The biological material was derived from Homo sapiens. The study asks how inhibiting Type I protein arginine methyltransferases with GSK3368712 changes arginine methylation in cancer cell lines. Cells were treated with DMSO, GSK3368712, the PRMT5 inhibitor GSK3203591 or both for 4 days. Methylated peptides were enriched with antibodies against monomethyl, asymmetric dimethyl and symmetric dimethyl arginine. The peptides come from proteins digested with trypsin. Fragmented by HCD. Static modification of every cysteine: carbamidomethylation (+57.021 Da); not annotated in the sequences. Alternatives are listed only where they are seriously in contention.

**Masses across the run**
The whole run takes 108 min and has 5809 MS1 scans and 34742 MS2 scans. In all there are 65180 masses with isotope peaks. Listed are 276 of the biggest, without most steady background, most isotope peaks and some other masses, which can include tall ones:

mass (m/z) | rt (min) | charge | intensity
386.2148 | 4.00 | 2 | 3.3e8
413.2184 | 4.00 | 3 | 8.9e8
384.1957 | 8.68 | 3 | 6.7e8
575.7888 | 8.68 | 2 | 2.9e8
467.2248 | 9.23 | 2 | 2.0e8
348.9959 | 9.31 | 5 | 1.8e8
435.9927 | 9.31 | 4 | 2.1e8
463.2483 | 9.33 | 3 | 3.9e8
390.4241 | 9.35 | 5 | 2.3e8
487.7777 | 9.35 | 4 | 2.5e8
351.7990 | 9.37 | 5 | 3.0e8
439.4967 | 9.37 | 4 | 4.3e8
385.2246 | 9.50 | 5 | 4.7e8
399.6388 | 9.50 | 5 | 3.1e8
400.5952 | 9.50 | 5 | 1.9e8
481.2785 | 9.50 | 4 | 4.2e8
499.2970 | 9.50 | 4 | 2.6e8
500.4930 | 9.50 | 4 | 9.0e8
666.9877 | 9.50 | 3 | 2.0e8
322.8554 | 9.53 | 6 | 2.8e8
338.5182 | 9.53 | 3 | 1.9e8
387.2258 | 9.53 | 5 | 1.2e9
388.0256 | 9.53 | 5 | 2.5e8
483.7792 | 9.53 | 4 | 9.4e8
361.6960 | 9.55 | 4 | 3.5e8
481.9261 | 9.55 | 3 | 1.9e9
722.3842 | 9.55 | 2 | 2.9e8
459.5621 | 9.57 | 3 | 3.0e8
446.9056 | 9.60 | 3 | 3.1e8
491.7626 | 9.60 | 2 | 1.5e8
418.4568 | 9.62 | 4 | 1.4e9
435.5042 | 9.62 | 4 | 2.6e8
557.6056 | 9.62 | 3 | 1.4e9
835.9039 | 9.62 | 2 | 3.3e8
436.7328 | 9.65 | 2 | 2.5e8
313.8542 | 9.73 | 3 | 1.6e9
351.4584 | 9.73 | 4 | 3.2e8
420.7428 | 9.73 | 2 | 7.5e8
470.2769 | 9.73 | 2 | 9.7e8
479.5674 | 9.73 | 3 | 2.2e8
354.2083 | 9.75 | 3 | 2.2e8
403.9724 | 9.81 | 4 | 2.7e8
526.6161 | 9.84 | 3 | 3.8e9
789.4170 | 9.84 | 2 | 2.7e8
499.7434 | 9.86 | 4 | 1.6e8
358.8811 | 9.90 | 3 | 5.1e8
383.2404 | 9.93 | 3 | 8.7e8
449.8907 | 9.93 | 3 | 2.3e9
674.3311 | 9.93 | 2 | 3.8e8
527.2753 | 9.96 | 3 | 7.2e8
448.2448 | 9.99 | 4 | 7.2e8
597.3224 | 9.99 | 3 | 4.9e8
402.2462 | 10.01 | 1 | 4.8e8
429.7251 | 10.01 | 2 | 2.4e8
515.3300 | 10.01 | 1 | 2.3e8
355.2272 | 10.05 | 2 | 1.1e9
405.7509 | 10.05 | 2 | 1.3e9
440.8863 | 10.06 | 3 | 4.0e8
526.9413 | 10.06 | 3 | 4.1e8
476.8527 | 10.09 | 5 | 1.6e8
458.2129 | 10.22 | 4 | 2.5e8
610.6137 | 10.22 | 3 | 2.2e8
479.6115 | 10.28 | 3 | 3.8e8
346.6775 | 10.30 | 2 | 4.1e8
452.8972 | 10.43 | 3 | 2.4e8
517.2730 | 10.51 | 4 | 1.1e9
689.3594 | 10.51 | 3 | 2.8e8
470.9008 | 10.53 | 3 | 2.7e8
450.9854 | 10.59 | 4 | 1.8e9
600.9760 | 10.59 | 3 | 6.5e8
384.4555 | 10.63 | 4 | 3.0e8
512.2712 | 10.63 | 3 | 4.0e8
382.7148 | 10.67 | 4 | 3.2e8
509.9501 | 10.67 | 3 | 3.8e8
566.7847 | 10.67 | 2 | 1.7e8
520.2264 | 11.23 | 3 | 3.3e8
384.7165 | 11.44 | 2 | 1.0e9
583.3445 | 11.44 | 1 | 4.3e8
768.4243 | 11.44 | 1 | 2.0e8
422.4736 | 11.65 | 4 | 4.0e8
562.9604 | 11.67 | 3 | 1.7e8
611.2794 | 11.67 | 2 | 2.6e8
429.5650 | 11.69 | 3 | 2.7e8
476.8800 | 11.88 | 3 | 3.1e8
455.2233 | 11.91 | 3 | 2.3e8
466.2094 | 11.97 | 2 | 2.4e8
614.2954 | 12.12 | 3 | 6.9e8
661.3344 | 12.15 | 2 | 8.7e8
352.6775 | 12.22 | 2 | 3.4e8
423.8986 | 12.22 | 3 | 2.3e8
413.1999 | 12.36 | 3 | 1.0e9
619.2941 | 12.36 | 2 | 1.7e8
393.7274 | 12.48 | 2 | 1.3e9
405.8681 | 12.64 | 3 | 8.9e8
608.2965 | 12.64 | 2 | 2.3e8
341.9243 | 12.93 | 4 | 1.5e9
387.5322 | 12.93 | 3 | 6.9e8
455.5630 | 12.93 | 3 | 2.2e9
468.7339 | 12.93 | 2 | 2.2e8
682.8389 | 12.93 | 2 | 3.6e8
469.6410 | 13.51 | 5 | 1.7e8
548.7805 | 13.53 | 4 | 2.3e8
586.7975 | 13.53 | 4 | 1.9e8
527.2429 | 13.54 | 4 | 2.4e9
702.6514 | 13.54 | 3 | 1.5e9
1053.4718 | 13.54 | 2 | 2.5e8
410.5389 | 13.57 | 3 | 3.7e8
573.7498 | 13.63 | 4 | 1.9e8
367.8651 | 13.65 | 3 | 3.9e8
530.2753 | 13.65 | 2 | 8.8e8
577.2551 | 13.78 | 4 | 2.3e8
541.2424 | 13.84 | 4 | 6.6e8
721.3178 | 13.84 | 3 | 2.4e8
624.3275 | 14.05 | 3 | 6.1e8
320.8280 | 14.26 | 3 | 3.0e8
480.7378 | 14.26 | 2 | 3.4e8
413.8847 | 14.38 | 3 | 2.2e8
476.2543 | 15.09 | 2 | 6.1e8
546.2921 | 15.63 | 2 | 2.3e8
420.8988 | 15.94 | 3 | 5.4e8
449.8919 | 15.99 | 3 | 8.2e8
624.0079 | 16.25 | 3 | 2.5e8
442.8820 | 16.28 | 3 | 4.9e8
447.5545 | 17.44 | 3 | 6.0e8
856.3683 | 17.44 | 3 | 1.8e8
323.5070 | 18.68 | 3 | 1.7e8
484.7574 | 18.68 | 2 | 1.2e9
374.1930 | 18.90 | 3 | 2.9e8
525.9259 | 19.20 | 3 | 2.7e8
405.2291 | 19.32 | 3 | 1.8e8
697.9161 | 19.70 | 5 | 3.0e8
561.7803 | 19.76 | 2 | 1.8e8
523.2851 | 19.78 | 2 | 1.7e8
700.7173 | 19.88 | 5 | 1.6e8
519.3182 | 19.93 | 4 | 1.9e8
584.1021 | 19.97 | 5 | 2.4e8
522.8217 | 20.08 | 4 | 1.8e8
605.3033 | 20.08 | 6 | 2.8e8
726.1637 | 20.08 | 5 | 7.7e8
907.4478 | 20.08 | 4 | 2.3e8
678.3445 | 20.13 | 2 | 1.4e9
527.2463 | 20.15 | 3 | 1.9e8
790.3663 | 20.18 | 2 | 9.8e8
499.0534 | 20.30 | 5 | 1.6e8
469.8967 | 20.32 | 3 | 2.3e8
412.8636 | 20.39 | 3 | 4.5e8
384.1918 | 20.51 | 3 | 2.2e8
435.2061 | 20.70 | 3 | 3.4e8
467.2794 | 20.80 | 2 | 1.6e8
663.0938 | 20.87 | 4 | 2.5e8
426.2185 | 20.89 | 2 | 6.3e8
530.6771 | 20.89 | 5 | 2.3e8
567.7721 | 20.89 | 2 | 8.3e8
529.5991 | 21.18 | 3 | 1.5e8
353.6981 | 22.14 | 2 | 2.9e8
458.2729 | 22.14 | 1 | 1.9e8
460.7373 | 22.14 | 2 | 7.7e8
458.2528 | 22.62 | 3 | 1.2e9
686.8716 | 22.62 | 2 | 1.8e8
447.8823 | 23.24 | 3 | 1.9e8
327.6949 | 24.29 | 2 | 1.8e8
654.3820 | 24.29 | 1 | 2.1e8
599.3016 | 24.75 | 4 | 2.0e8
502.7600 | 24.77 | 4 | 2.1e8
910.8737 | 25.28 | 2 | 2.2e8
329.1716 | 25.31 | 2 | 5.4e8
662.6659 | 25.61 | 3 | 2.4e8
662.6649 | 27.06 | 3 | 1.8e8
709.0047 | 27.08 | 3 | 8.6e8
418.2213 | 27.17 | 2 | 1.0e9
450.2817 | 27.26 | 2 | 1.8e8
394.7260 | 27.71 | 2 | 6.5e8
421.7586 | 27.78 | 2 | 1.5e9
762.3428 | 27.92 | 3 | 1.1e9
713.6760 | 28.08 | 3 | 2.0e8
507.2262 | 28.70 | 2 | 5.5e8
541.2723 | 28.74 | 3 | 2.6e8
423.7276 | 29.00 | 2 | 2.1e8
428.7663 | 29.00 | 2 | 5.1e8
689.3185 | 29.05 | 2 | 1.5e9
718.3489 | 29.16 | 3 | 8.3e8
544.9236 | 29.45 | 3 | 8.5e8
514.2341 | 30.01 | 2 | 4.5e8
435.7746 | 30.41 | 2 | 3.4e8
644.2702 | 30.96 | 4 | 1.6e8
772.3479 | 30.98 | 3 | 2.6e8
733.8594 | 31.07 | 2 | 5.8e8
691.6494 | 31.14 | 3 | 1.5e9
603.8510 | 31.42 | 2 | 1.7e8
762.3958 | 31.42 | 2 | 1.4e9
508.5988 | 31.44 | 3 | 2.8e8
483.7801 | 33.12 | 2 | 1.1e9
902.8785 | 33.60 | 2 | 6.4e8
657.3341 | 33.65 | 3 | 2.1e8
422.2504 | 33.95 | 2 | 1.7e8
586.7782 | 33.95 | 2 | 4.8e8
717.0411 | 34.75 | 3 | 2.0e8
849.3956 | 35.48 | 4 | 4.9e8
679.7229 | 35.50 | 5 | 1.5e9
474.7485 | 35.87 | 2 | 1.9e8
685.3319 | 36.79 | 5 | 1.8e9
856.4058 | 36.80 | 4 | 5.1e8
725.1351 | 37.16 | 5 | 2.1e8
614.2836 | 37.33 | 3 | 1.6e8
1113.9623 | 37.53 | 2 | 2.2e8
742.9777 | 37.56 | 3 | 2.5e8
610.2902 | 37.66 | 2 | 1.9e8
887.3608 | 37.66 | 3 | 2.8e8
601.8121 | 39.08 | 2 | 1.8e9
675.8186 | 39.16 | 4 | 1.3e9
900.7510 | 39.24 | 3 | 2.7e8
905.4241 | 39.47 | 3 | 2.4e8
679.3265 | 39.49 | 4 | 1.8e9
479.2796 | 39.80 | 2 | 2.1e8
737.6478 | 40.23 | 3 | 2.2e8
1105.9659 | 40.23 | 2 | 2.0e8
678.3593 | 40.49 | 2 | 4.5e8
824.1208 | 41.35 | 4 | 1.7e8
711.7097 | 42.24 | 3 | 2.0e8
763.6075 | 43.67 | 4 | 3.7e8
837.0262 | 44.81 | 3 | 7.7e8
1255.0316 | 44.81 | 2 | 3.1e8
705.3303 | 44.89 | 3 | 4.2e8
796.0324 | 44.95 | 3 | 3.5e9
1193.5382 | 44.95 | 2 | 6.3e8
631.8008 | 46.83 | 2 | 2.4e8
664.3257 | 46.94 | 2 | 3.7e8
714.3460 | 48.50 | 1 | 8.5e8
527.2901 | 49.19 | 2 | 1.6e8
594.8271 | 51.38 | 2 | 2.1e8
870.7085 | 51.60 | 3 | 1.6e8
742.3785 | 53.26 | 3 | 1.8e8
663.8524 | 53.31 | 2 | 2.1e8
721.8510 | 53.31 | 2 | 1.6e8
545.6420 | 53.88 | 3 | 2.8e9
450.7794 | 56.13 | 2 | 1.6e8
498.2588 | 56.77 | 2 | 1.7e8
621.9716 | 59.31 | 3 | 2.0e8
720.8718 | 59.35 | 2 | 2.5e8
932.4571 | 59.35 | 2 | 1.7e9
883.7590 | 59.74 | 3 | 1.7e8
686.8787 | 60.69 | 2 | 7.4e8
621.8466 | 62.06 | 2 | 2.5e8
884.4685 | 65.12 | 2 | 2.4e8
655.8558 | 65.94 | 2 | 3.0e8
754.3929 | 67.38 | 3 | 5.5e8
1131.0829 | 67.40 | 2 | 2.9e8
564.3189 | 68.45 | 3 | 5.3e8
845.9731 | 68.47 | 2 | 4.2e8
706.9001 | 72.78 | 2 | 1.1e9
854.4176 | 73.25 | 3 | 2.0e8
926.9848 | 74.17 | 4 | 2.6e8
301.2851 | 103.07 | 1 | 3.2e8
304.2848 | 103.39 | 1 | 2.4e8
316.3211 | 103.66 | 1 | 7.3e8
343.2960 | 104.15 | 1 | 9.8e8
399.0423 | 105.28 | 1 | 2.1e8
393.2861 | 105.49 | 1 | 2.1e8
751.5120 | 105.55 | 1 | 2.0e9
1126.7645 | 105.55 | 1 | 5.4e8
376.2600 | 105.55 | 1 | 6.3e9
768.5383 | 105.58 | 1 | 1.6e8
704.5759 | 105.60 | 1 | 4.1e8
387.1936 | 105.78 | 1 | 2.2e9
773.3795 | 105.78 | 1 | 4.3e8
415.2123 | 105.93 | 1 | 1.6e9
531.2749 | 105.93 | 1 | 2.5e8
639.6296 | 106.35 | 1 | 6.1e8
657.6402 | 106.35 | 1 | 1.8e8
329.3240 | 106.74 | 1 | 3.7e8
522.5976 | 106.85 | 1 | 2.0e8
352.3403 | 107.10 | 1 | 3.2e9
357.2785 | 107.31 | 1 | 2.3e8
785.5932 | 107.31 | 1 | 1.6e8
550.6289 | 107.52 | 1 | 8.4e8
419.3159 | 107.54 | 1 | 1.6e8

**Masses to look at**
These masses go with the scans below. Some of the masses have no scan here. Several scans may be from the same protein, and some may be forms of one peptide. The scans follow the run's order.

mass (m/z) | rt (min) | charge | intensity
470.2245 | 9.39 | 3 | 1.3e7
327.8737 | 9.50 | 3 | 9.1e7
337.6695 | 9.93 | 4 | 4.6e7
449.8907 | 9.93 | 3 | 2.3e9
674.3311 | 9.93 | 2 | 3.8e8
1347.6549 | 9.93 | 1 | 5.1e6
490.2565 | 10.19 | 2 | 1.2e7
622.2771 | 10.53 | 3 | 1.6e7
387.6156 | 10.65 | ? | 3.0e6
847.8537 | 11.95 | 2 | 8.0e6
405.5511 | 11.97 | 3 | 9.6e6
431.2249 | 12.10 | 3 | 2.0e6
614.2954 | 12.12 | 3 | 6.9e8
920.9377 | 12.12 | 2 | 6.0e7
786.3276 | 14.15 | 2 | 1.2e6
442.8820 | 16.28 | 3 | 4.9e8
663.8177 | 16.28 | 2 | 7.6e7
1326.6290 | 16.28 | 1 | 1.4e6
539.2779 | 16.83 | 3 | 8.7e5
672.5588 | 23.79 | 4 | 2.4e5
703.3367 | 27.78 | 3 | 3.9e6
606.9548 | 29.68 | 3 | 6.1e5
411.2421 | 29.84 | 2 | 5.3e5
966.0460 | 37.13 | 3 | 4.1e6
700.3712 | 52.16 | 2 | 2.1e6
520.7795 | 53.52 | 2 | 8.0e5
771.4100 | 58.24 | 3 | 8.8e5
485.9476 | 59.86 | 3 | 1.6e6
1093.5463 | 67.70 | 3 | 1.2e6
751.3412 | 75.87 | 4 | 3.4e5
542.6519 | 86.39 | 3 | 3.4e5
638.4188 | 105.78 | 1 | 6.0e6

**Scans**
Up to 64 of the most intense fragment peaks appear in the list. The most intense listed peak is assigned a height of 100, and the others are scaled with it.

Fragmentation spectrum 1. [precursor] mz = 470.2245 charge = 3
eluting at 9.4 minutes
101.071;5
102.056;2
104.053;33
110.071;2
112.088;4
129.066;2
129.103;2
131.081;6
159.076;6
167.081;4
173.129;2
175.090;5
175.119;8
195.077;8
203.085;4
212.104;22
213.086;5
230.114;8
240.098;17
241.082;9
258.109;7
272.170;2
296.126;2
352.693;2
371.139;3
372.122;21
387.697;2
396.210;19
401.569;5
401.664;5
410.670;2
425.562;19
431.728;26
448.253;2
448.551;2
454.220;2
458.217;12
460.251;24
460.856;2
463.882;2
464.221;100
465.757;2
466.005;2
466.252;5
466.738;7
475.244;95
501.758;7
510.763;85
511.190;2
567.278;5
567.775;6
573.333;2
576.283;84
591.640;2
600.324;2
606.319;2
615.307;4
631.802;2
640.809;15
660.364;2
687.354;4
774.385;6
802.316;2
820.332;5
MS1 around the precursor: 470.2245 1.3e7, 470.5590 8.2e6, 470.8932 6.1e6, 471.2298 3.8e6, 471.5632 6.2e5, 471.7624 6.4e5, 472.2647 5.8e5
First choice: QEMASASSSQR[Methyl]GR
Match confidence: 98%
From: Heterogeneous nuclear ribonucleoprotein A1 (HNRNPA1, P09651) (or a close relative)
Annotated peaks: 464.221 precursor-18^3+; 475.244 y9^2+; 510.763 y10^2+; 576.283 y11^2+; 104.053 immonium M; 431.728 y8^2+; 372.122 b3-17; 396.210 y7^2+; 240.098 b2-18; 640.809 y12^2+; 241.082 b2-17; 230.114 a2; 175.119 y1; 258.109 b2; 501.758 y10-18^2+; 159.076 internal AS; 131.081 internal AS-28; 774.385 y7-17; 567.775 y11-17^2+; 175.090 internal MA-28; 567.278 y11-18^2+; 101.071 a1; 203.085 internal MA; 112.088 immonium R-17; 687.354 y6-17; 371.139 b3-18; 600.324 y5-17; 631.802 y12-18^2+; 352.693 y6^2+; 387.697 y7-17^2+; 102.056 immonium E

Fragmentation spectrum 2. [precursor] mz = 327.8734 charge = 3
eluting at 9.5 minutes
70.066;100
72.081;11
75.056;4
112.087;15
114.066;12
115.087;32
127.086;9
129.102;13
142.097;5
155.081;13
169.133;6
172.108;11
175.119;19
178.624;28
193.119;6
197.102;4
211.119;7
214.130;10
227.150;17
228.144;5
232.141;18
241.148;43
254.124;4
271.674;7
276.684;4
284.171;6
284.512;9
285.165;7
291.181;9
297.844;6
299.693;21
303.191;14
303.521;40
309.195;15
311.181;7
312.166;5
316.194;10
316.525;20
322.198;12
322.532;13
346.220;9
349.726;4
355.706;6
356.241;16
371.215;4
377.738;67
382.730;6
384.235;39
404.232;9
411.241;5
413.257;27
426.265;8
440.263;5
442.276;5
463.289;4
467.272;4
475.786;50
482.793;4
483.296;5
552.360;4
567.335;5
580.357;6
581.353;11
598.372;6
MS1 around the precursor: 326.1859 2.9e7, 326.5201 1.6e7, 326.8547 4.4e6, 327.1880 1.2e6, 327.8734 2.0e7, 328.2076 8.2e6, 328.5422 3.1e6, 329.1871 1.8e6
First choice: GLRGPLRGR
Match confidence: 35%
From: Zonadhesin (ZAN, Q9Y493), if the peptide is right
Annotated peaks: 70.066 immonium P; 241.148 b5^2+; 384.235 b4; 299.693 y5^2+; 175.119 y1; 232.141 y2; 356.241 a4; 112.087 immonium R-17; 322.532 precursor-17^3+ isotope; 322.198 precursor-17^3+; 581.353 y5-17; 214.130 y2-18; 291.181 y5-17^2+; 311.181 internal RGP; 598.372 y5; 371.215 y3-17

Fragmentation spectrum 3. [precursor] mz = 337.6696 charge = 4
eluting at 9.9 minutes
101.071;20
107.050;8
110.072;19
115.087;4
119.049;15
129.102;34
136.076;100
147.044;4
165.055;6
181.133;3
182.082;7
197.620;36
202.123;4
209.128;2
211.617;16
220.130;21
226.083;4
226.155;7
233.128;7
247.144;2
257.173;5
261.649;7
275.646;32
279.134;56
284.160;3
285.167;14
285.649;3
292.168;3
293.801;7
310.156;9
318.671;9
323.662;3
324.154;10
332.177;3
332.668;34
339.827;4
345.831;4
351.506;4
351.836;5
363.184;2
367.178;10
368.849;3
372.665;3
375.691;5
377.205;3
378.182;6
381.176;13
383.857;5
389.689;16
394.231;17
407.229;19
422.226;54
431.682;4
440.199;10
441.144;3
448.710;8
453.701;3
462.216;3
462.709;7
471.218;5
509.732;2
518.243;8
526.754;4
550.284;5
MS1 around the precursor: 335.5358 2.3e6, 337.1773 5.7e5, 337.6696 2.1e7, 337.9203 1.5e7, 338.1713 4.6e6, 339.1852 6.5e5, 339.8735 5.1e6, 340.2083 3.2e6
First choice: R[Methyl]GGHQNNYKPY
Match confidence: 99%
From: Heterogeneous nuclear ribonucleoprotein A/B (HNRNPAB, Q99729)
Annotated peaks: 136.076 immonium Y; 279.134 y2; 422.226 b4; 332.668 b6^2+; 275.646 b5^2+; 101.071 immonium Q; 407.229 y3; 110.072 immonium H; 394.231 a4; 389.689 b7^2+; 211.617 b4^2+; 285.167 b3; 381.176 b7-17^2+; 324.154 b6-17^2+; 226.155 internal KP; 462.709 b8-17^2+; 182.082 y1; 550.284 b5; 257.173 a3; 471.218 b8^2+; 526.754 b9-17^2+; 323.662 b6-18^2+; 292.168 internal YK; 285.649 y4^2+; 462.216 b8-18^2+

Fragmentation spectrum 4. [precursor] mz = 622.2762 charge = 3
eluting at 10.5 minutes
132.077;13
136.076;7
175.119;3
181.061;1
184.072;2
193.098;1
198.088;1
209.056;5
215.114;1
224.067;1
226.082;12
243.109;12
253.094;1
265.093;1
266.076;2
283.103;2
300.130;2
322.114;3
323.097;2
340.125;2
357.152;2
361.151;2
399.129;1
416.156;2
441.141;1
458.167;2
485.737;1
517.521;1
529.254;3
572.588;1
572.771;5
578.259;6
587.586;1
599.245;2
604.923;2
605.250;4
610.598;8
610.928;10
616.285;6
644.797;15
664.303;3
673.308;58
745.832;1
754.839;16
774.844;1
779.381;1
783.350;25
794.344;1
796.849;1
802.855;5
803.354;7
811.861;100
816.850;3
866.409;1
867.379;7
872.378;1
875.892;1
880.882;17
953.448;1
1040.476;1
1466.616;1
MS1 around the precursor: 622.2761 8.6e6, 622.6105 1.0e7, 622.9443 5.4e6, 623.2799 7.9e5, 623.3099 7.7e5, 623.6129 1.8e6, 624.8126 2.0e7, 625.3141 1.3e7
First choice: NQGGYGGSSSSSSYGSGR[Methyl]R
Match confidence: 98%
From: Heterogeneous nuclear ribonucleoprotein A1 (HNRNPA1, P09651) (or a close relative)
Annotated peaks: 811.861 y17^2+; 673.308 y14^2+; 783.350 y16^2+; 754.839 y15^2+; 644.797 y13^2+; 226.082 b2-17; 243.109 b2; 136.076 immonium Y; 803.354 y17-17^2+; 867.379 y18-17^2+; 616.285 y12^2+; 802.855 y17-18^2+; 572.771 y11^2+; 664.303 y14-18^2+; 529.254 y10^2+; 175.119 y1; 283.103 b3-17; 300.130 b3; 340.125 b4-17; 357.152 b4; 774.844 y16-17^2+; 953.448 y9-17; 485.737 y9^2+; 1040.476 y10-17; 866.409 y8-17; 745.832 y15-18^2+; 779.381 y7-17; 875.892 y18^2+; 215.114 a2

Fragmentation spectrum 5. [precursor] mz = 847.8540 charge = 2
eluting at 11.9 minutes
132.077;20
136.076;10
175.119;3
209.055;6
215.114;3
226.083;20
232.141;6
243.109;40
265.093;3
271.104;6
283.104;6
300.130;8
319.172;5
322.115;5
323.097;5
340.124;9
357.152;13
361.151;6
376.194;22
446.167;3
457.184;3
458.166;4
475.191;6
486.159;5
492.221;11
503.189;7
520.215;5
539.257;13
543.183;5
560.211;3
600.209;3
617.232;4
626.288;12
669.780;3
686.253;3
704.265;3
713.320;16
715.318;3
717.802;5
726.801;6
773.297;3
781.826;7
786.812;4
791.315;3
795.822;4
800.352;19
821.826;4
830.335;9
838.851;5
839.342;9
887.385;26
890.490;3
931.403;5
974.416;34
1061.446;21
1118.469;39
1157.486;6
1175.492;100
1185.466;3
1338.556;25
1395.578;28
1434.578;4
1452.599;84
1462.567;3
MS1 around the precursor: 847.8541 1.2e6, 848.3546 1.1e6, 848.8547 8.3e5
Compared with scan 4, the neutral mass is about 170.11 Da lighter. The peaks in common include that scan's b2, b3, b4 and y1. Moved by the same mass, divided by the ion's charge: scan 4's y15^2+ to 669.780 (y14^2+ here), y17^2+ to 726.801 (y16^2+ here).
First choice: NQGGYGGSSSSSSYGSGR
Match confidence: 99%
From: Heterogeneous nuclear ribonucleoprotein A1 (HNRNPA1, P09651) (or a close relative)
Annotated peaks: 1175.492 y13; 1452.599 y16; 243.109 b2; 1118.469 y12; 974.416 y10; 1395.578 y15; 887.385 y9; 1338.556 y14; 376.194 y4; 1061.446 y11; 226.083 b2-17; 800.352 y8; 713.320 y7; 357.152 b4; 539.257 y5; 626.288 y6; 492.221 a5; 136.076 immonium Y; 839.342 precursor-17^2+; 340.124 b4-17; 300.130 b3; 781.826 y17-18^2+; 503.189 b5-17; 1157.486 y13-18; 232.141 y2; 283.104 b3-17; 726.801 y16^2+; 838.851 precursor-18^2+; 717.802 y16-18^2+; 520.215 b5; 319.172 y3; 617.232 b7-17; 1434.578 y16-18; 560.211 b6-17; 669.780 y14^2+; 704.265 b8-17; 215.114 a2; 175.119 y1

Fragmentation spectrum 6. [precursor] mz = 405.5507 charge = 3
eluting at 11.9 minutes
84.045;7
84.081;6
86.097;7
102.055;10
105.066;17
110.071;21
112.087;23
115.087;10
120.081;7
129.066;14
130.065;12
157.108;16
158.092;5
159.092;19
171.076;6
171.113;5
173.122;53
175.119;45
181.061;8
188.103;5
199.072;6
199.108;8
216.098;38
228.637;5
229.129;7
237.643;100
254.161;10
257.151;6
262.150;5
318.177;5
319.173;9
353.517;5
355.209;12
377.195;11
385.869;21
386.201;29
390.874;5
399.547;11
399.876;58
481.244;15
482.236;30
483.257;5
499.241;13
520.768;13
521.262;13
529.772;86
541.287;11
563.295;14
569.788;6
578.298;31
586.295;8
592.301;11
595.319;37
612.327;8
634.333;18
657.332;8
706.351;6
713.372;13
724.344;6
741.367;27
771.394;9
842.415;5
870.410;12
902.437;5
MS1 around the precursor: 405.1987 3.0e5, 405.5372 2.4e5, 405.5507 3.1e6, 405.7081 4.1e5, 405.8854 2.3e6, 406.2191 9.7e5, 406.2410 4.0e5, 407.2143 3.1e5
First choice: RPTWAEER[Methyl]R
Match confidence: 99%
From: Protein LSM14 homolog A (LSM14A, Q8ND56)
Annotated peaks: 237.643 y3^2+; 529.772 y8^2+; 399.876 precursor-17^3+; 173.122 y2^2+; 175.119 y1; 741.367 b6; 112.087 immonium R-17; 159.092 immonium W; 157.108 y1-18; 481.244 y7^2+; 713.372 a6; 520.768 b8^2+; 521.262 y8-17^2+; 870.410 b7; 355.209 b3; 399.547 precursor-18^3+; 541.287 b4; 254.161 b2; 102.055 immonium E; 612.327 b5; 657.332 y5-17; 586.295 y4-17; 199.108 internal PT; 84.045 immonium E-18; 229.129 y3-17^2+; 724.344 b6-17; 842.415 a7; 228.637 y3-18^2+; 158.092 y1-17; 171.113 internal PT-28; 353.517 y8^3+

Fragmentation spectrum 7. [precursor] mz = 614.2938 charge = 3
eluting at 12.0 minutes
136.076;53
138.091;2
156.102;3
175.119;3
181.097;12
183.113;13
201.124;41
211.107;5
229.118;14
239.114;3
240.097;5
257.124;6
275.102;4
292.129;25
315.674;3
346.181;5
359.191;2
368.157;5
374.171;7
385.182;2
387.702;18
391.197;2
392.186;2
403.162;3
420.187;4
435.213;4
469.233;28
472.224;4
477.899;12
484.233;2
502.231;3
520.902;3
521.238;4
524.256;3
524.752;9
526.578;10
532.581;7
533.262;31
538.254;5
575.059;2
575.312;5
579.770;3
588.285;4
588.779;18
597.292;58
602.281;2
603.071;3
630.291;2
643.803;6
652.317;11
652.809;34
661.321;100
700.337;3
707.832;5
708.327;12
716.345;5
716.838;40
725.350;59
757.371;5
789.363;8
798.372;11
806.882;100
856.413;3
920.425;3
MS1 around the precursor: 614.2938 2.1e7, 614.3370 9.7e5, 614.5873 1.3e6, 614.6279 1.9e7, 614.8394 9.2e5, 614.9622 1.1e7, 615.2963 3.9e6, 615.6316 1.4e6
First choice: EVYQQQQYGSGGR[Methyl]GNR
Match confidence: 99%
From: Heterogeneous nuclear ribonucleoprotein A/B (HNRNPAB, Q99729)
Annotated peaks: 661.321 y12^2+; 806.882 y14^2+; 725.350 y13^2+; 597.292 y11^2+; 136.076 immonium Y; 201.124 a2; 716.838 y13-17^2+; 652.809 y12-17^2+; 533.262 y10^2+; 469.233 y9^2+; 292.129 internal YQ; 387.702 y8^2+; 588.779 y11-17^2+; 229.118 b2; 798.372 y14-17^2+; 652.317 y12-18^2+; 524.752 y10-17^2+; 374.171 b3-18; 257.124 internal QQ; 346.181 y3; 716.345 y13-18^2+; 211.107 b2-18; 757.371 y8-17; 538.254 y14^3+; 420.187 internal YQQ; 588.285 y11-18^2+; 920.425 y9-17; 502.231 b4-18; 524.256 y10-18^2+; 175.119 y1; 856.413 y15^2+; 315.674 y6^2+; 391.197 internal VYQ; 385.182 internal QQQ; 359.191 y7^2+; 630.291 b5-18; 392.186 b3

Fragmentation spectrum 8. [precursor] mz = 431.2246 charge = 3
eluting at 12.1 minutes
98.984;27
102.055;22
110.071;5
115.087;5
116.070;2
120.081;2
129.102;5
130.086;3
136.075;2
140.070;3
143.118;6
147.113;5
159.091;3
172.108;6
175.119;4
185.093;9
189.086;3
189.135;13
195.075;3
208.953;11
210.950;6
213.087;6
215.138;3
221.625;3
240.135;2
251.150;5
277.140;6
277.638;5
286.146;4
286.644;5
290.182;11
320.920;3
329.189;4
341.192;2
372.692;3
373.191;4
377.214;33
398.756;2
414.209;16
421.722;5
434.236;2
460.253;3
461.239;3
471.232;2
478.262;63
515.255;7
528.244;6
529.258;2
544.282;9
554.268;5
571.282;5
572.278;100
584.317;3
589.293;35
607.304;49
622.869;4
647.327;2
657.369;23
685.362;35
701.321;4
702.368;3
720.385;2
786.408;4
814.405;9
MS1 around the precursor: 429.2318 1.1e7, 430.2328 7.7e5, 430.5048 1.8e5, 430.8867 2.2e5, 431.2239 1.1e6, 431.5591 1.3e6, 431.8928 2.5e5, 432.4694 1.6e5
First choice: GR[Methyl]ADTGLETSTR[Methyl]
Match confidence: 85%
From: Double-strand break repair protein MRE11 (MRE11, P49959)
Annotated peaks: 572.278 b6; 478.262 y4; 607.304 y5; 685.362 b7; 589.293 y5-18; 377.214 y3; 657.369 a7; 102.055 immonium E; 414.209 b4; 189.135 y1; 290.182 y2; 814.405 b8; 544.282 a6; 515.255 b5; 172.108 y1-17; 286.644 b6^2+; 277.638 b6-18^2+; 554.268 b6-18; 786.408 a8; 460.253 y4-18; 189.086 internal TS; 461.239 y4-17; 720.385 y6

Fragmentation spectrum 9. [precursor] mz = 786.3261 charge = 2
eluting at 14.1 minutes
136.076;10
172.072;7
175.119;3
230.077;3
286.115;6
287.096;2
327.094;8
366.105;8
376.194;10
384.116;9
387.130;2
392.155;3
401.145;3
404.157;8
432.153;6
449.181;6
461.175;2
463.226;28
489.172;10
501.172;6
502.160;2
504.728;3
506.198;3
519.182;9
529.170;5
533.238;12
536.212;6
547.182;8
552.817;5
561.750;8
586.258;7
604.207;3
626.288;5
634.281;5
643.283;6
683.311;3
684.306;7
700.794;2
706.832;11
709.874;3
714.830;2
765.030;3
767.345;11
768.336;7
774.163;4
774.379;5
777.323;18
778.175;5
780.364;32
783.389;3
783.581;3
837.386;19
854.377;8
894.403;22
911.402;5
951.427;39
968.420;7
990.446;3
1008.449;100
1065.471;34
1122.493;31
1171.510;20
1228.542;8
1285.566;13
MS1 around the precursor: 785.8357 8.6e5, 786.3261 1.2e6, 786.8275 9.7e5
First choice: GNDGGYGGGGPGYSGGSR
Match confidence: 99%
From: Heterogeneous nuclear ribonucleoprotein A1 (HNRNPA1, P09651)
Annotated peaks: 1008.449 y12; 951.427 y11; 780.364 y8; 463.226 y5; 894.403 y10; 1171.510 y13; 837.386 y9; 777.323 precursor-18^2+; 1285.566 y15; 136.076 immonium Y; 376.194 y4; 384.116 b5-17; 1228.542 y14; 547.182 b6-17; 327.094 b4-17; 586.258 y13^2+; 172.072 b2; 643.283 y15^2+; 626.288 y6; 634.281 y15-18^2+; 504.728 y12^2+; 683.311 y7; 401.145 b5; 230.077 internal ND; 604.207 b7-17; 175.119 y1; 990.446 y12-18; 287.096 b3; 700.794 y16^2+

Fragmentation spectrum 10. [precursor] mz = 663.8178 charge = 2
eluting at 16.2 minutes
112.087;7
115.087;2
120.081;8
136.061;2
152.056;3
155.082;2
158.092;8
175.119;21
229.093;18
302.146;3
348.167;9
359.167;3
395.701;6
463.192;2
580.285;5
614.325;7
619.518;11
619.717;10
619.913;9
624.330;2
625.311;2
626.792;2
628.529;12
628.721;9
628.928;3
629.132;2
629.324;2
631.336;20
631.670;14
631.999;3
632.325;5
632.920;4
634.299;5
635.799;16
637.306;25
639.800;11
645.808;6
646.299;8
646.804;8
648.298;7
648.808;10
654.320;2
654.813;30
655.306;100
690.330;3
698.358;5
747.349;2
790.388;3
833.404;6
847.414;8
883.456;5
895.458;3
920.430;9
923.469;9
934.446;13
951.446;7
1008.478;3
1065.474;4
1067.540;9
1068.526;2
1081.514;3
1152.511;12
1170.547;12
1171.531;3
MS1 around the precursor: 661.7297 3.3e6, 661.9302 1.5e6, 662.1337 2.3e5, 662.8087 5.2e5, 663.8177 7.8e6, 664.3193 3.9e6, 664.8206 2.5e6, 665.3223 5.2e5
First choice: GGNFSGR[Methyl]GGFGGSR
Match confidence: 99%
From: Heterogeneous nuclear ribonucleoprotein A1 (HNRNPA1, P09651) (or a close relative)
Annotated peaks: 655.306 precursor-17^2+; 654.813 precursor-18^2+; 637.306 y7; 175.119 y1; 229.093 b3; 934.446 y10-17; 1152.511 b13; 847.414 y9-17; 120.081 immonium F; 158.092 y1-17; 112.087 immonium R-17; 951.446 b10; 395.701 y8-17^2+; 580.285 y6; 1065.474 b12; 790.388 y8-17; 1008.478 b11; 690.330 b7; 302.146 y3-17; 1081.514 y11-17; 359.167 y4-17; 463.192 b5; 747.349 b8; 626.792 y13-17^2+

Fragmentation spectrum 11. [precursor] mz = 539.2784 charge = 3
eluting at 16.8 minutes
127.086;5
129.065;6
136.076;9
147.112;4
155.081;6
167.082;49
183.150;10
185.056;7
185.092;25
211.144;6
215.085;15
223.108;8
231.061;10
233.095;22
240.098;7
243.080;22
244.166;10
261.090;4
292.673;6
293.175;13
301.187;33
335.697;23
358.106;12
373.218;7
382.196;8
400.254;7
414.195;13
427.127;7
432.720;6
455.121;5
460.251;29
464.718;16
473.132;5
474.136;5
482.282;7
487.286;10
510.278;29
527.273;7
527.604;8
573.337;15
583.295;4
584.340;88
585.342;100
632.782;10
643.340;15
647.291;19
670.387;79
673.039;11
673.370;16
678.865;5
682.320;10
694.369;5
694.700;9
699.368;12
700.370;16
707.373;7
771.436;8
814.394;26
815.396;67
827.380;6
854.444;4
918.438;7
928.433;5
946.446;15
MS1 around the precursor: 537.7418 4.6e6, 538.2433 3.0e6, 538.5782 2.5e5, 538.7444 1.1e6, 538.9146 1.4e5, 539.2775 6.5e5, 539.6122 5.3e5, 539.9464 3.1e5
First choice: M[Oxidation]GSR[Methyl]AGGPTTPLSPTR
Match confidence: 90%
From: Lamin-B1 (LMNB1, P20700)
Annotated peaks: 670.387 y6; 460.251 y4; 335.697 y6^2+; 647.291 b7; 464.718 b10-18^2+; 946.446 b10; 573.337 y5; 414.195 b9-18^2+; 771.436 y7; 373.218 y3; 827.380 b9-18; 928.433 b10-18; 583.295 b7-64
Likely interfering peptide: EMDDPSVGPK/2 at m/z 537.74, with 147.112 y1; 244.166 y2; 261.090 b2; 301.187 y3; 400.254 y4; 487.286 y5; 584.340 y6; 699.368 y7; 814.394 y8

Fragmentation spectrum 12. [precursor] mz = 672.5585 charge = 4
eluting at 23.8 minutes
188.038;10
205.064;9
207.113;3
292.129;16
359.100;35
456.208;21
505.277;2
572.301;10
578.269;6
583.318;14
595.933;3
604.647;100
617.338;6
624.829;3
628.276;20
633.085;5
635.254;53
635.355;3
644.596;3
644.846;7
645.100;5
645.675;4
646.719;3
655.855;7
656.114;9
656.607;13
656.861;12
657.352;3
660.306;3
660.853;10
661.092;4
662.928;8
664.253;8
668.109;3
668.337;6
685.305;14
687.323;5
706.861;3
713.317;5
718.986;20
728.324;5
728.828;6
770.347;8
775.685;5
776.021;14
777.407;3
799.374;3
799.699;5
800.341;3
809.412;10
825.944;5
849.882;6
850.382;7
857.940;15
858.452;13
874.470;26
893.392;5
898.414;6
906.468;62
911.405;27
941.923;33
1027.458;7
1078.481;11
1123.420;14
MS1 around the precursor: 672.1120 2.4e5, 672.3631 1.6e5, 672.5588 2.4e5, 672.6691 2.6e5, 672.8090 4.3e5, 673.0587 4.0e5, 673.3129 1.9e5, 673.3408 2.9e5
First choice: GAYAGITGNPSGWHSSSR[Methyl]GHDGMSQR
Match confidence: 90%
From: Vasculin-like protein 1 (GPBP1L1, Q9HC44)
Annotated peaks: 941.923 y17^2+; 718.986 y20^3+; 628.276 y17^3+; 292.129 b3; 685.305 b14^2+; 850.382 y15^2+ isotope; 1027.458 y19^2+; 578.269 y5; 728.828 b15^2+; 849.882 y15^2+; 775.685 y22^3+; 893.392 y16^2+; 728.324 y13^2+; 595.933 y16^3+; 799.374 y23^3+

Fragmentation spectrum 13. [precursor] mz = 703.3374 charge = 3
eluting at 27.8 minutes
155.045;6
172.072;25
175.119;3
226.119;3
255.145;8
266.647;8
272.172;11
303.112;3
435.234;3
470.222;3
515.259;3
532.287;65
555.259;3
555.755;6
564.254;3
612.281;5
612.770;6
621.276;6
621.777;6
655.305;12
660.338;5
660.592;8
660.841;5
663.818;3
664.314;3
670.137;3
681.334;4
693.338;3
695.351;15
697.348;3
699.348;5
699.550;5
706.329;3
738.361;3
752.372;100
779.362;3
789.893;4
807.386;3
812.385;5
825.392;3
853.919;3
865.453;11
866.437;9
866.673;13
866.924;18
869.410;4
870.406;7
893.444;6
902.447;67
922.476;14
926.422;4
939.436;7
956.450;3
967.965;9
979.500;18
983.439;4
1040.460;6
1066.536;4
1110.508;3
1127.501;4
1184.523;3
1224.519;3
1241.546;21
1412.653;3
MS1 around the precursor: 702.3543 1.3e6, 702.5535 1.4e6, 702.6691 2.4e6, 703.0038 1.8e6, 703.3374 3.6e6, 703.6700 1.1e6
First choice: unidentified

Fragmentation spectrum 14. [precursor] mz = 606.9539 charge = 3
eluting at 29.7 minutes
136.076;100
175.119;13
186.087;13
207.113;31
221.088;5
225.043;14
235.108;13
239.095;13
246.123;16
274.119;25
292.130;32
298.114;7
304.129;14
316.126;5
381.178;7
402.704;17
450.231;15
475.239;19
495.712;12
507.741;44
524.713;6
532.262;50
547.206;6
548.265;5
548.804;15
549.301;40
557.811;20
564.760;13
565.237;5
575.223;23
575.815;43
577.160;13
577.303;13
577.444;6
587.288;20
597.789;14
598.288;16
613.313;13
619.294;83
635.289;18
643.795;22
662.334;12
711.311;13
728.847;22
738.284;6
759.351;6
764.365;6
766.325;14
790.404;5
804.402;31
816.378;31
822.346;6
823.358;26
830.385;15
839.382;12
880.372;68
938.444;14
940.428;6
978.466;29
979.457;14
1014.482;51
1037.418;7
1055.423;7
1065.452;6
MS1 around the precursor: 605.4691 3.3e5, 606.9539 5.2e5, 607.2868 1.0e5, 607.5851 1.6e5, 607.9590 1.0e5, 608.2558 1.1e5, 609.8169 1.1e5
First choice: GAYAGITGNPSGWHSSSR[Methyl]
Match confidence: 90%
From: Vasculin-like protein 1 (GPBP1L1, Q9HC44)
Annotated peaks: 136.076 immonium Y; 1014.482 y9; 507.741 y9^2+; 292.130 b3; 274.119 b3-18; 643.795 y12^2+; 587.288 y5; 635.289 y12-17^2+; 450.231 y4; 830.385 y7; 564.760 y10^2+; 764.365 y15^2+
Likely interfering peptide: GGGGSGGYYGQGGM[Oxidation]SGGGWR/3 at m/z 607.58, with 175.119 y1; 316.126 b5; 475.239 y4; 532.262 y5; 619.294 y6; 766.325 y7; 880.372 y9; 1055.423 b13; 1065.452 y11

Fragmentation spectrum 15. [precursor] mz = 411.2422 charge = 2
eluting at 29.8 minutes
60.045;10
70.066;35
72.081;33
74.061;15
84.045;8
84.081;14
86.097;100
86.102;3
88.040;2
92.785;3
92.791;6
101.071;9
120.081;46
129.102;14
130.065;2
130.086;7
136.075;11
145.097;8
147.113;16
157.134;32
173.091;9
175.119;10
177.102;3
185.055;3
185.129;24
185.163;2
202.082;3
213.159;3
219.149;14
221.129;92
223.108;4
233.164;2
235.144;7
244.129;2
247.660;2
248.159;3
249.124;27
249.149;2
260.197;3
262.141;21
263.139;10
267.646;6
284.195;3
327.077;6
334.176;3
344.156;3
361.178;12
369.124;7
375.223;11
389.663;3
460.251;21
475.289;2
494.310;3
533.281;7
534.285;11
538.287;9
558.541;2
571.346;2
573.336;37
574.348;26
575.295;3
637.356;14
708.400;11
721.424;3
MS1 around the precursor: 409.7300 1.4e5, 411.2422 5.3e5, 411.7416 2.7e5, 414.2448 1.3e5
First choice: LAVYIDK
Match confidence: 99%
From: Lamin-B1 (LMNB1, P20700)
Annotated peaks: 86.097 immonium L/I; 72.081 immonium V; 157.134 a2; 185.129 b2; 262.141 y2; 147.113 y1; 129.102 y1-18; 84.081 immonium K-17; 637.356 y5; 375.223 y3; 136.075 immonium Y; 708.400 y6; 538.287 y4; 130.086 y1-17; 334.176 internal AVY; 284.195 b3; 88.040 immonium D; 244.129 y2-18

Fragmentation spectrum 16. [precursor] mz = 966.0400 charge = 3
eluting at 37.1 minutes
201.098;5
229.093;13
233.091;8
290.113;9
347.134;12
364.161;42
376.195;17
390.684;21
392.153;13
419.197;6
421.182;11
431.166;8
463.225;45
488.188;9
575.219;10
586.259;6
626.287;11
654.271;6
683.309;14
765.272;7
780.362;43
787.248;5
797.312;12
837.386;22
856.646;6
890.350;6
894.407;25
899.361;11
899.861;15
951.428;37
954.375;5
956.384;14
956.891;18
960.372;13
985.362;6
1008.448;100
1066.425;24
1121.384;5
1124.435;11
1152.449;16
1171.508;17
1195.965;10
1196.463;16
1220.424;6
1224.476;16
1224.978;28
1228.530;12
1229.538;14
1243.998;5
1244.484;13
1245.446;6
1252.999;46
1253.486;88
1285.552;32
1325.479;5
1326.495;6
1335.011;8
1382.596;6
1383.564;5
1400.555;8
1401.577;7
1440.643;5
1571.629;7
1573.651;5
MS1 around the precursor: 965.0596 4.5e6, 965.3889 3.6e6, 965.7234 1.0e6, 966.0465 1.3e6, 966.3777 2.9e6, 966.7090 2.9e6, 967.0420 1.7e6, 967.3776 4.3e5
First choice: no reliable match

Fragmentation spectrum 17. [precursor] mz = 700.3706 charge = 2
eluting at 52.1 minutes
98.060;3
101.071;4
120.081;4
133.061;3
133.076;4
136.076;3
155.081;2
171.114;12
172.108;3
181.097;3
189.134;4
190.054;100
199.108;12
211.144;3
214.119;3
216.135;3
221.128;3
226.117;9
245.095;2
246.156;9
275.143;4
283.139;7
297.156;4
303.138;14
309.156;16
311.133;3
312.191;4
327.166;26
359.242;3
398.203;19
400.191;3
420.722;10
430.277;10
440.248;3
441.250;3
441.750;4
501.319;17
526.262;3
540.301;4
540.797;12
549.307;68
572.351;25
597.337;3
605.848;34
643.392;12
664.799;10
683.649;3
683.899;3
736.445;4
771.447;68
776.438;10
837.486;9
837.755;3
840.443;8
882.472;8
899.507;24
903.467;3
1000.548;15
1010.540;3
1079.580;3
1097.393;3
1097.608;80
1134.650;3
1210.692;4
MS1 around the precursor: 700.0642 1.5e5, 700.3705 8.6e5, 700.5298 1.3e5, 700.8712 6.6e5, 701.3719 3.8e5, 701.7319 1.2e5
First choice: [Acetyl]-M[Oxidation]LPTQAGAAAALGR[Methyl]
Match confidence: 99%
From: Serum response factor (SRF, P11831)
Annotated peaks: 190.054 b1; 1097.608 y12; 549.307 y12^2+; 771.447 y9; 605.848 y13^2+; 327.166 internal PTQ; 572.351 y6; 899.507 y10; 398.203 internal PTQA; 501.319 y5; 309.156 internal PTQ-18; 1000.548 y11; 303.138 b2; 199.108 internal PT; 540.797 y12-17^2+; 643.392 y7; 171.114 internal LG; 430.277 y4; 246.156 y2; 882.472 y10-17; 540.301 y12-18^2+; 312.191 internal LPT; 441.750 y10-17^2+; 101.071 immonium Q; 1210.692 y13; 189.134 y1; 275.143 a2; 181.097 internal PT-18; 214.119 internal AAA; 526.262 internal PTQAGA; 172.108 y1-17; 211.144 internal LP; 440.248 internal LPTQ; 400.191 b3; 359.242 y3; 597.337 y13-17^2+

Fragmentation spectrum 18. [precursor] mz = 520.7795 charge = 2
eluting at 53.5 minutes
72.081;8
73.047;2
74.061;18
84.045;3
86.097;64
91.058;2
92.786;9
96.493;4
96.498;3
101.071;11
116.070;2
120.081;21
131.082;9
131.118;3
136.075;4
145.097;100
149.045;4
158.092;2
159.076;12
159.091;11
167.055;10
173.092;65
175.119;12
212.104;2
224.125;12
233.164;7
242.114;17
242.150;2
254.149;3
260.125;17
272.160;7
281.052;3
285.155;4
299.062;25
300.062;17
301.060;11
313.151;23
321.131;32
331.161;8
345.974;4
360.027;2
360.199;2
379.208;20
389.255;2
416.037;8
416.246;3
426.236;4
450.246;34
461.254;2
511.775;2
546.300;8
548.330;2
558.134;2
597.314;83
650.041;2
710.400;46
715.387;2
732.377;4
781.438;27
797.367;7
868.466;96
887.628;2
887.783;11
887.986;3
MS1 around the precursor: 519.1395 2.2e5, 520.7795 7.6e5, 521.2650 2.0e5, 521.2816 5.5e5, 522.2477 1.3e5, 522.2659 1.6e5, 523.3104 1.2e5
First choice: TASALFAGFR
Match confidence: 99%
From: WD repeat-containing protein 36 (WDR36, Q8NI36)
Annotated peaks: 145.097 a2; 868.466 y8; 597.314 y5; 173.092 b2; 86.097 immonium L/I; 710.400 y6; 450.246 y4; 781.438 y7; 313.151 b4-18; 120.081 immonium F; 379.208 y3; 74.061 a1; 242.114 b3-18; 260.125 b3; 175.119 y1; 159.076 internal AS; 131.082 internal AS-28; 331.161 b4; 272.160 internal SAL; 426.236 b5-18; 254.149 internal SAL-18; 461.254 y9-18^2+; 511.775 precursor-18^2+; 158.092 y1-17

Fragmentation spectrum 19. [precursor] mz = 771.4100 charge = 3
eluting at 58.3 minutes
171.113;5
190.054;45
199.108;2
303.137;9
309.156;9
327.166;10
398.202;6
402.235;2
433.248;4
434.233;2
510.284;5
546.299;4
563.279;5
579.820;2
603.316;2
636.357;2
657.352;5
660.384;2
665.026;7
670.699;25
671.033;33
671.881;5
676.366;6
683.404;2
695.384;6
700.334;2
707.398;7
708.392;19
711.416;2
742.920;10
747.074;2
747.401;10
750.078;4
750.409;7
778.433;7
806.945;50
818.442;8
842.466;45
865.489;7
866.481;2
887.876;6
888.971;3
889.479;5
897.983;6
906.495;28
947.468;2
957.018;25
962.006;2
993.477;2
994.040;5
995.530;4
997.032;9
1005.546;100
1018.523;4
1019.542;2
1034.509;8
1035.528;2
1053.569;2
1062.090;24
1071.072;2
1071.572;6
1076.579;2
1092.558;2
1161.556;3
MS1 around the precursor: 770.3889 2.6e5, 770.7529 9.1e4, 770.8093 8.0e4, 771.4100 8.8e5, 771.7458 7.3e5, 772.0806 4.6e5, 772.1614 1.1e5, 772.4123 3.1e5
Against scan 17, this peptide measures about 912.48 Da heavier. The peaks in common include that scan's b1 and b2. Moved by the same mass, divided by the ion's charge: scan 17's y12^2+ to 1005.546 (y22^2+ here), y13^2+ to 1062.090 (y23^2+ here).
First choice: [Acetyl]-M[Oxidation]LPTQAGAAAALGR[Methyl]GSALGGSLNR
Match confidence: 99%
From: Serum response factor (SRF, P11831)
Annotated peaks: 1005.546 y22^2+; 806.945 y18^2+; 842.466 y19^2+; 190.054 b1; 671.033 y22^3+ isotope; 906.495 y20^2+; 957.018 y21^2+; 670.699 y22^3+; 1062.090 y23^2+; 708.392 y23^3+; 327.166 internal PTQ; 742.920 y16^2+; 997.032 y22-17^2+; 303.137 b2; 309.156 internal PTQ-18; 778.433 y17^2+; 707.398 y15^2+; 750.409 precursor-64^3+ isotope; 398.202 internal PTQA; 897.983 y20-17^2+; 171.113 internal LG; 671.881 y14^2+; 546.299 y5; 750.078 precursor-64^3+; 199.108 internal PT; 603.316 y6; 700.334 b6; 636.357 y13^2+; 1053.569 y23-17^2+; 947.468 b21-17^2+; 579.820 y12^2+

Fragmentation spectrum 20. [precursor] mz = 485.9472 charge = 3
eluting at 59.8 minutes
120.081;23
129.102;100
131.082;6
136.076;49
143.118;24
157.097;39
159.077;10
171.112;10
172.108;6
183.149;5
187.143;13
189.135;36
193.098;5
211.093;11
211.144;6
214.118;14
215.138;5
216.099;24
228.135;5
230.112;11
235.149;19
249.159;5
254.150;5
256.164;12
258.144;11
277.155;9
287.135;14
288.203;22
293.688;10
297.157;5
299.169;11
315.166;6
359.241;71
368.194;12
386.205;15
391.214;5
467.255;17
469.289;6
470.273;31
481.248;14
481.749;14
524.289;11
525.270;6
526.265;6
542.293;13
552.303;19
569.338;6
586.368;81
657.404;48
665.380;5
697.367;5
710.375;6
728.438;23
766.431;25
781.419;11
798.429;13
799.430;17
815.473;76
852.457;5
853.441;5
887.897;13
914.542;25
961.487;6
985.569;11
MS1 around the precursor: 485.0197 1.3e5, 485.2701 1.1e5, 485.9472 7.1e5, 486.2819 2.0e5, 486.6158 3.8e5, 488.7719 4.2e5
First choice: GVVNTAVSAAVQAVR[Methyl]
Match confidence: 99%
From: Spermatid perinuclear RNA-binding protein (STRBP, Q96SI9)
Annotated peaks: 129.102 a2; 586.368 y5; 815.473 y8; 359.241 y3; 657.404 y6; 157.097 b2; 189.135 y1; 470.273 y4-17; 914.542 y9; 216.099 internal NT; 143.118 internal AV-28; 728.438 y7; 288.203 y2; 799.430 b9; 386.205 internal VNTA; 287.135 internal NTA; 214.118 internal VN; 542.293 b6; 256.164 b3; 230.112 internal SAA; 781.419 b9-18; 258.144 internal AVS; 299.169 internal AVQ; 293.688 y5^2+; 159.077 internal SA; 171.112 internal AV; 569.338 y5-17; 172.108 y1-17; 525.270 b6-17; 315.166 internal VNT; 131.082 internal SA-28; 469.289 y4-18; 297.157 internal VNT-18; 228.135 internal VQ; 852.457 b10-18; 853.441 b10-17

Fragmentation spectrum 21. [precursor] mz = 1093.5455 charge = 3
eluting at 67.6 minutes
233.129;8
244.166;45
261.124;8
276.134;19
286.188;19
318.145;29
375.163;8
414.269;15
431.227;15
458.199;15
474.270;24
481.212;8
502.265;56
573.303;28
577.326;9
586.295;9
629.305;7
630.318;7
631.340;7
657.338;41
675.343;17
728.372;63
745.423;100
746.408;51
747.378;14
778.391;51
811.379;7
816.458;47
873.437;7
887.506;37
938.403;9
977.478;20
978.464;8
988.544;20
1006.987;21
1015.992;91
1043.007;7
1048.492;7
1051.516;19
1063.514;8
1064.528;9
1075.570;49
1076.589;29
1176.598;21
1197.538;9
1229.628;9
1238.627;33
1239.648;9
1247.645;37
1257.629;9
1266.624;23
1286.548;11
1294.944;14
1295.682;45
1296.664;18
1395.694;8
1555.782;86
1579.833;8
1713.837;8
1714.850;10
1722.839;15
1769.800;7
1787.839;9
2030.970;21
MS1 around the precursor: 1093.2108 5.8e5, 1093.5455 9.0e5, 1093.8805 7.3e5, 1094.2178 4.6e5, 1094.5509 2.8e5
First choice: GAFVGATAAPGYIAPGYGTPYGYSTAAPAYGLPK picked at isotope +1
Match confidence: 99%
From: Spermatid perinuclear RNA-binding protein (STRBP, Q96SI9)
Annotated peaks: 745.423 y7; 1015.992 y20^2+; 1555.782 y15; 728.372 b9-18; 502.265 internal PGYIA; 778.391 y15^2+; 1075.570 y11; 816.458 y8; 244.166 y2; 657.338 b8-18; 887.506 y9; 1247.645 b14; 1238.627 y12; 318.145 internal PGY; 1266.624 y25^2+; 1176.598 b13; 1006.987 y20-18^2+; 2030.970 y20; 988.544 y10; 276.134 b3; 1051.516 y21^2+; 675.343 b8; 431.227 internal PGYI; 414.269 y4; 1722.839 b19; 1714.850 y17 isotope; 1229.628 b14-18; 577.326 y5; 586.295 b7-18; 1257.629 y25-18^2+; 233.129 internal PY-28; 375.163 internal PGYG; 261.124 internal PY; 1713.837 y17; 1063.514 b12; 1043.007 y21-17^2+; 631.340 y6-17

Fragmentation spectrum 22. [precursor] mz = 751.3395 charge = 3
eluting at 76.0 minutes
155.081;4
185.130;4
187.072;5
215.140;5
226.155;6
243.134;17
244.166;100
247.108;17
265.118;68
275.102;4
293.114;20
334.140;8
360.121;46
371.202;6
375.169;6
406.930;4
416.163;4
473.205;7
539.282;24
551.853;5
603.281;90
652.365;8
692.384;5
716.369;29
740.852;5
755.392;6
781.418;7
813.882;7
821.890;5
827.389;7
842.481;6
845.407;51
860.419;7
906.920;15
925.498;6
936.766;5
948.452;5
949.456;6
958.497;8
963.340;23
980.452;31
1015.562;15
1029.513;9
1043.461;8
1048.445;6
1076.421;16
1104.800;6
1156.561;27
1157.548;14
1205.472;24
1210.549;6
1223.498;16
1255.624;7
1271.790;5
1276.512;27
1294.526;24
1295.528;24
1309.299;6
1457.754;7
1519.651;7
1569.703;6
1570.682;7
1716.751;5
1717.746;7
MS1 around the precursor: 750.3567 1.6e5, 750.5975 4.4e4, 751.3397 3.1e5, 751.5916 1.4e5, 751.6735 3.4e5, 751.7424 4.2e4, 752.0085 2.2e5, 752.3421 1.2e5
First choice: EYFGEFGEIEAIELPM[Oxidation]DPK + a sodium ion in place of a proton (+21.982 Da) (site open)
Match confidence: 85%
From: Heterogeneous nuclear ribonucleoprotein A/B (HNRNPAB, Q99729)
Annotated peaks: 244.166 y2; 603.281 y5; 265.118 a2; 845.407 y7; 360.121 internal PM[Oxidation]D; 980.452 y17^2+; 716.369 y6; 1276.512 b11-18; 1295.528 b11 isotope; 1205.472 b10-18; 1294.526 b11; 539.282 y5-64; 963.340 b8-18; 293.114 b2; 243.134 internal IE; 1223.498 b10; 1076.421 b9-18; 906.920 y16^2+; 1029.513 y9; 958.497 y8; 334.140 internal FGE; 652.365 y6-64; 827.389 y7-18; 473.205 internal LPM[Oxidation]D; 813.882 y14^2+; 226.155 y2-18; 215.140 internal IE-28; 948.452 y17-64^2+; 187.072 internal GE; 275.102 b2-18; 185.130 internal AI

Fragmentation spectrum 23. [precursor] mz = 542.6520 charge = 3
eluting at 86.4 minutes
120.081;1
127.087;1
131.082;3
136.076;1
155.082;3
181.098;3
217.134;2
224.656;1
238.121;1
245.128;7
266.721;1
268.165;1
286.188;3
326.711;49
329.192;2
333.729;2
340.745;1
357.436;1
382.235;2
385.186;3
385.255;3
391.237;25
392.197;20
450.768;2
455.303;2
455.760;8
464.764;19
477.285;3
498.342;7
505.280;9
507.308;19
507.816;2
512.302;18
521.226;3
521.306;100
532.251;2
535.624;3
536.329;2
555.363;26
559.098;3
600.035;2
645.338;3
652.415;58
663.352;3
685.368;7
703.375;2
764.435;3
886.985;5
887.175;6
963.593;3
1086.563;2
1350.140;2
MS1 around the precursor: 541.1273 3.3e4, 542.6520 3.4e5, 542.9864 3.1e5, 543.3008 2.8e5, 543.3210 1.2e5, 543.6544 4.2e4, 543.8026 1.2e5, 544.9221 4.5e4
First choice: SAPFFIPTIPGLVPR[Methyl]
Match confidence: 90%
From: WD repeat-containing protein 36 (WDR36, Q8NI36)
Annotated peaks: 652.415 y6; 326.711 y6^2+; 555.363 y5; 392.197 internal PFF; 505.280 internal PFFI; 498.342 y4; 385.255 y3; 286.188 y2; 385.186 b4-18; 963.593 y9; 645.338 b6-18; 663.352 b6; 131.082 a2; 532.251 b5-18; 268.165 internal IPG; 238.121 b3-18; 120.081 immonium F

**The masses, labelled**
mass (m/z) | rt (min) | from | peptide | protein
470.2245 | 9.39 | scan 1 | QEMASASSSQR[Methyl]GR | HNRNPA1 (or a close relative)
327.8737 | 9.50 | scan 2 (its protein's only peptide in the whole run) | GLRGPLRGR (only a guess) | ZAN, if the peptide is right (rests on one peptide)
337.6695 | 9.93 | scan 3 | R[Methyl]GGHQNNYKPY | HNRNPAB
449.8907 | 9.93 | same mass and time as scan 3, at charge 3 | R[Methyl]GGHQNNYKPY | HNRNPAB
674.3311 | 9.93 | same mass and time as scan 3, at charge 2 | R[Methyl]GGHQNNYKPY | HNRNPAB
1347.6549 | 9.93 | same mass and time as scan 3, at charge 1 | R[Methyl]GGHQNNYKPY | HNRNPAB
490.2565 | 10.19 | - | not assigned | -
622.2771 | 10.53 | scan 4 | NQGGYGGSSSSSSYGSGR[Methyl]R | HNRNPA1 (or a close relative)
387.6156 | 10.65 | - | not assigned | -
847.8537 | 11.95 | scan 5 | NQGGYGGSSSSSSYGSGR | HNRNPA1 (or a close relative)
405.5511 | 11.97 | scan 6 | RPTWAEER[Methyl]R | LSM14A
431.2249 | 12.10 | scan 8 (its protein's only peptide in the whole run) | GR[Methyl]ADTGLETSTR[Methyl] | MRE11 (rests on one peptide)
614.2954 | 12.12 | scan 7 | EVYQQQQYGSGGR[Methyl]GNR | HNRNPAB
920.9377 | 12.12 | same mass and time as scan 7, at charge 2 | EVYQQQQYGSGGR[Methyl]GNR | HNRNPAB
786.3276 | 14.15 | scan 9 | GNDGGYGGGGPGYSGGSR | HNRNPA1
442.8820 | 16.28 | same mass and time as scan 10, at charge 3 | GGNFSGR[Methyl]GGFGGSR | HNRNPA1 (or a close relative)
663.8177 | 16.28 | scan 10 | GGNFSGR[Methyl]GGFGGSR | HNRNPA1 (or a close relative)
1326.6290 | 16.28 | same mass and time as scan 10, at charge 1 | GGNFSGR[Methyl]GGFGGSR | HNRNPA1 (or a close relative)
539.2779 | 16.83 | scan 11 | M[Oxidation]GSR[Methyl]AGGPTTPLSPTR | LMNB1
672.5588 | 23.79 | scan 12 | GAYAGITGNPSGWHSSSR[Methyl]GHDGMSQR | GPBP1L1
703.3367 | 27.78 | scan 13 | not assigned | -
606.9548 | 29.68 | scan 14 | GAYAGITGNPSGWHSSSR[Methyl] | GPBP1L1
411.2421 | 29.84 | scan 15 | LAVYIDK | LMNB1
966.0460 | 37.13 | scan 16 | not assigned | -
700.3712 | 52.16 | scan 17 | [Acetyl]-M[Oxidation]LPTQAGAAAALGR[Methyl] | SRF
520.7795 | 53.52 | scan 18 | TASALFAGFR | WDR36
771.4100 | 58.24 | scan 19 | [Acetyl]-M[Oxidation]LPTQAGAAAALGR[Methyl]GSALGGSLNR | SRF
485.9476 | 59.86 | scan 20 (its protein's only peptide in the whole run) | GVVNTAVSAAVQAVR[Methyl] | STRBP (rests on one peptide)
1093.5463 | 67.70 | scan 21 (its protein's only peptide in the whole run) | GAFVGATAAPGYIAPGYGTPYGYSTAAPAYGLPK picked at isotope +1 | STRBP (rests on one peptide)
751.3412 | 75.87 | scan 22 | EYFGEFGEIEAIELPM[Oxidation]DPK, carrying a sodium ion in place of a proton (+21.982 Da) at an undetermined site | HNRNPAB
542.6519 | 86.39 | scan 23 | SAPFFIPTIPGLVPR[Methyl] | WDR36
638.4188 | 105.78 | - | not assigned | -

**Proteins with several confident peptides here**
- Scans 1, 4, 5, 9 and 10: 5 peptides of Heterogeneous nuclear ribonucleoprotein A1 (HNRNPA1, P09651). These scans cover residues 184-196, 219-232, 248-265 and 353-371 of its 372 residues. 4 of the peptides could also come from a close relative.
- Scans 3, 7 and 22: 3 peptides of Heterogeneous nuclear ribonucleoprotein A/B (HNRNPAB, Q99729). These scans cover residues 172-190, 233-248 and 322-332 of its 332 residues.
- Scans 11 and 15: 2 peptides of Lamin-B1 (LMNB1, P20700). These scans cover residues 11-26 and 43-49 of its 586 residues.
- Scans 12 and 14: 2 peptides of Vasculin-like protein 1 (GPBP1L1, Q9HC44). These scans cover residues 84-109 of its 474 residues.
- Scans 17 and 19: 2 peptides of Serum response factor (SRF, P11831). These scans cover residues 1-24 of its 508 residues.
- Scans 18 and 23: 2 peptides of WD repeat-containing protein 36 (WDR36, Q8NI36). These scans cover residues 9-18 and 730-744 of its 895 residues.
- Scans 20 and 21: 2 peptides of Spermatid perinuclear RNA-binding protein (STRBP, Q96SI9). These scans cover residues 594-608 and 618-651 of its 672 residues.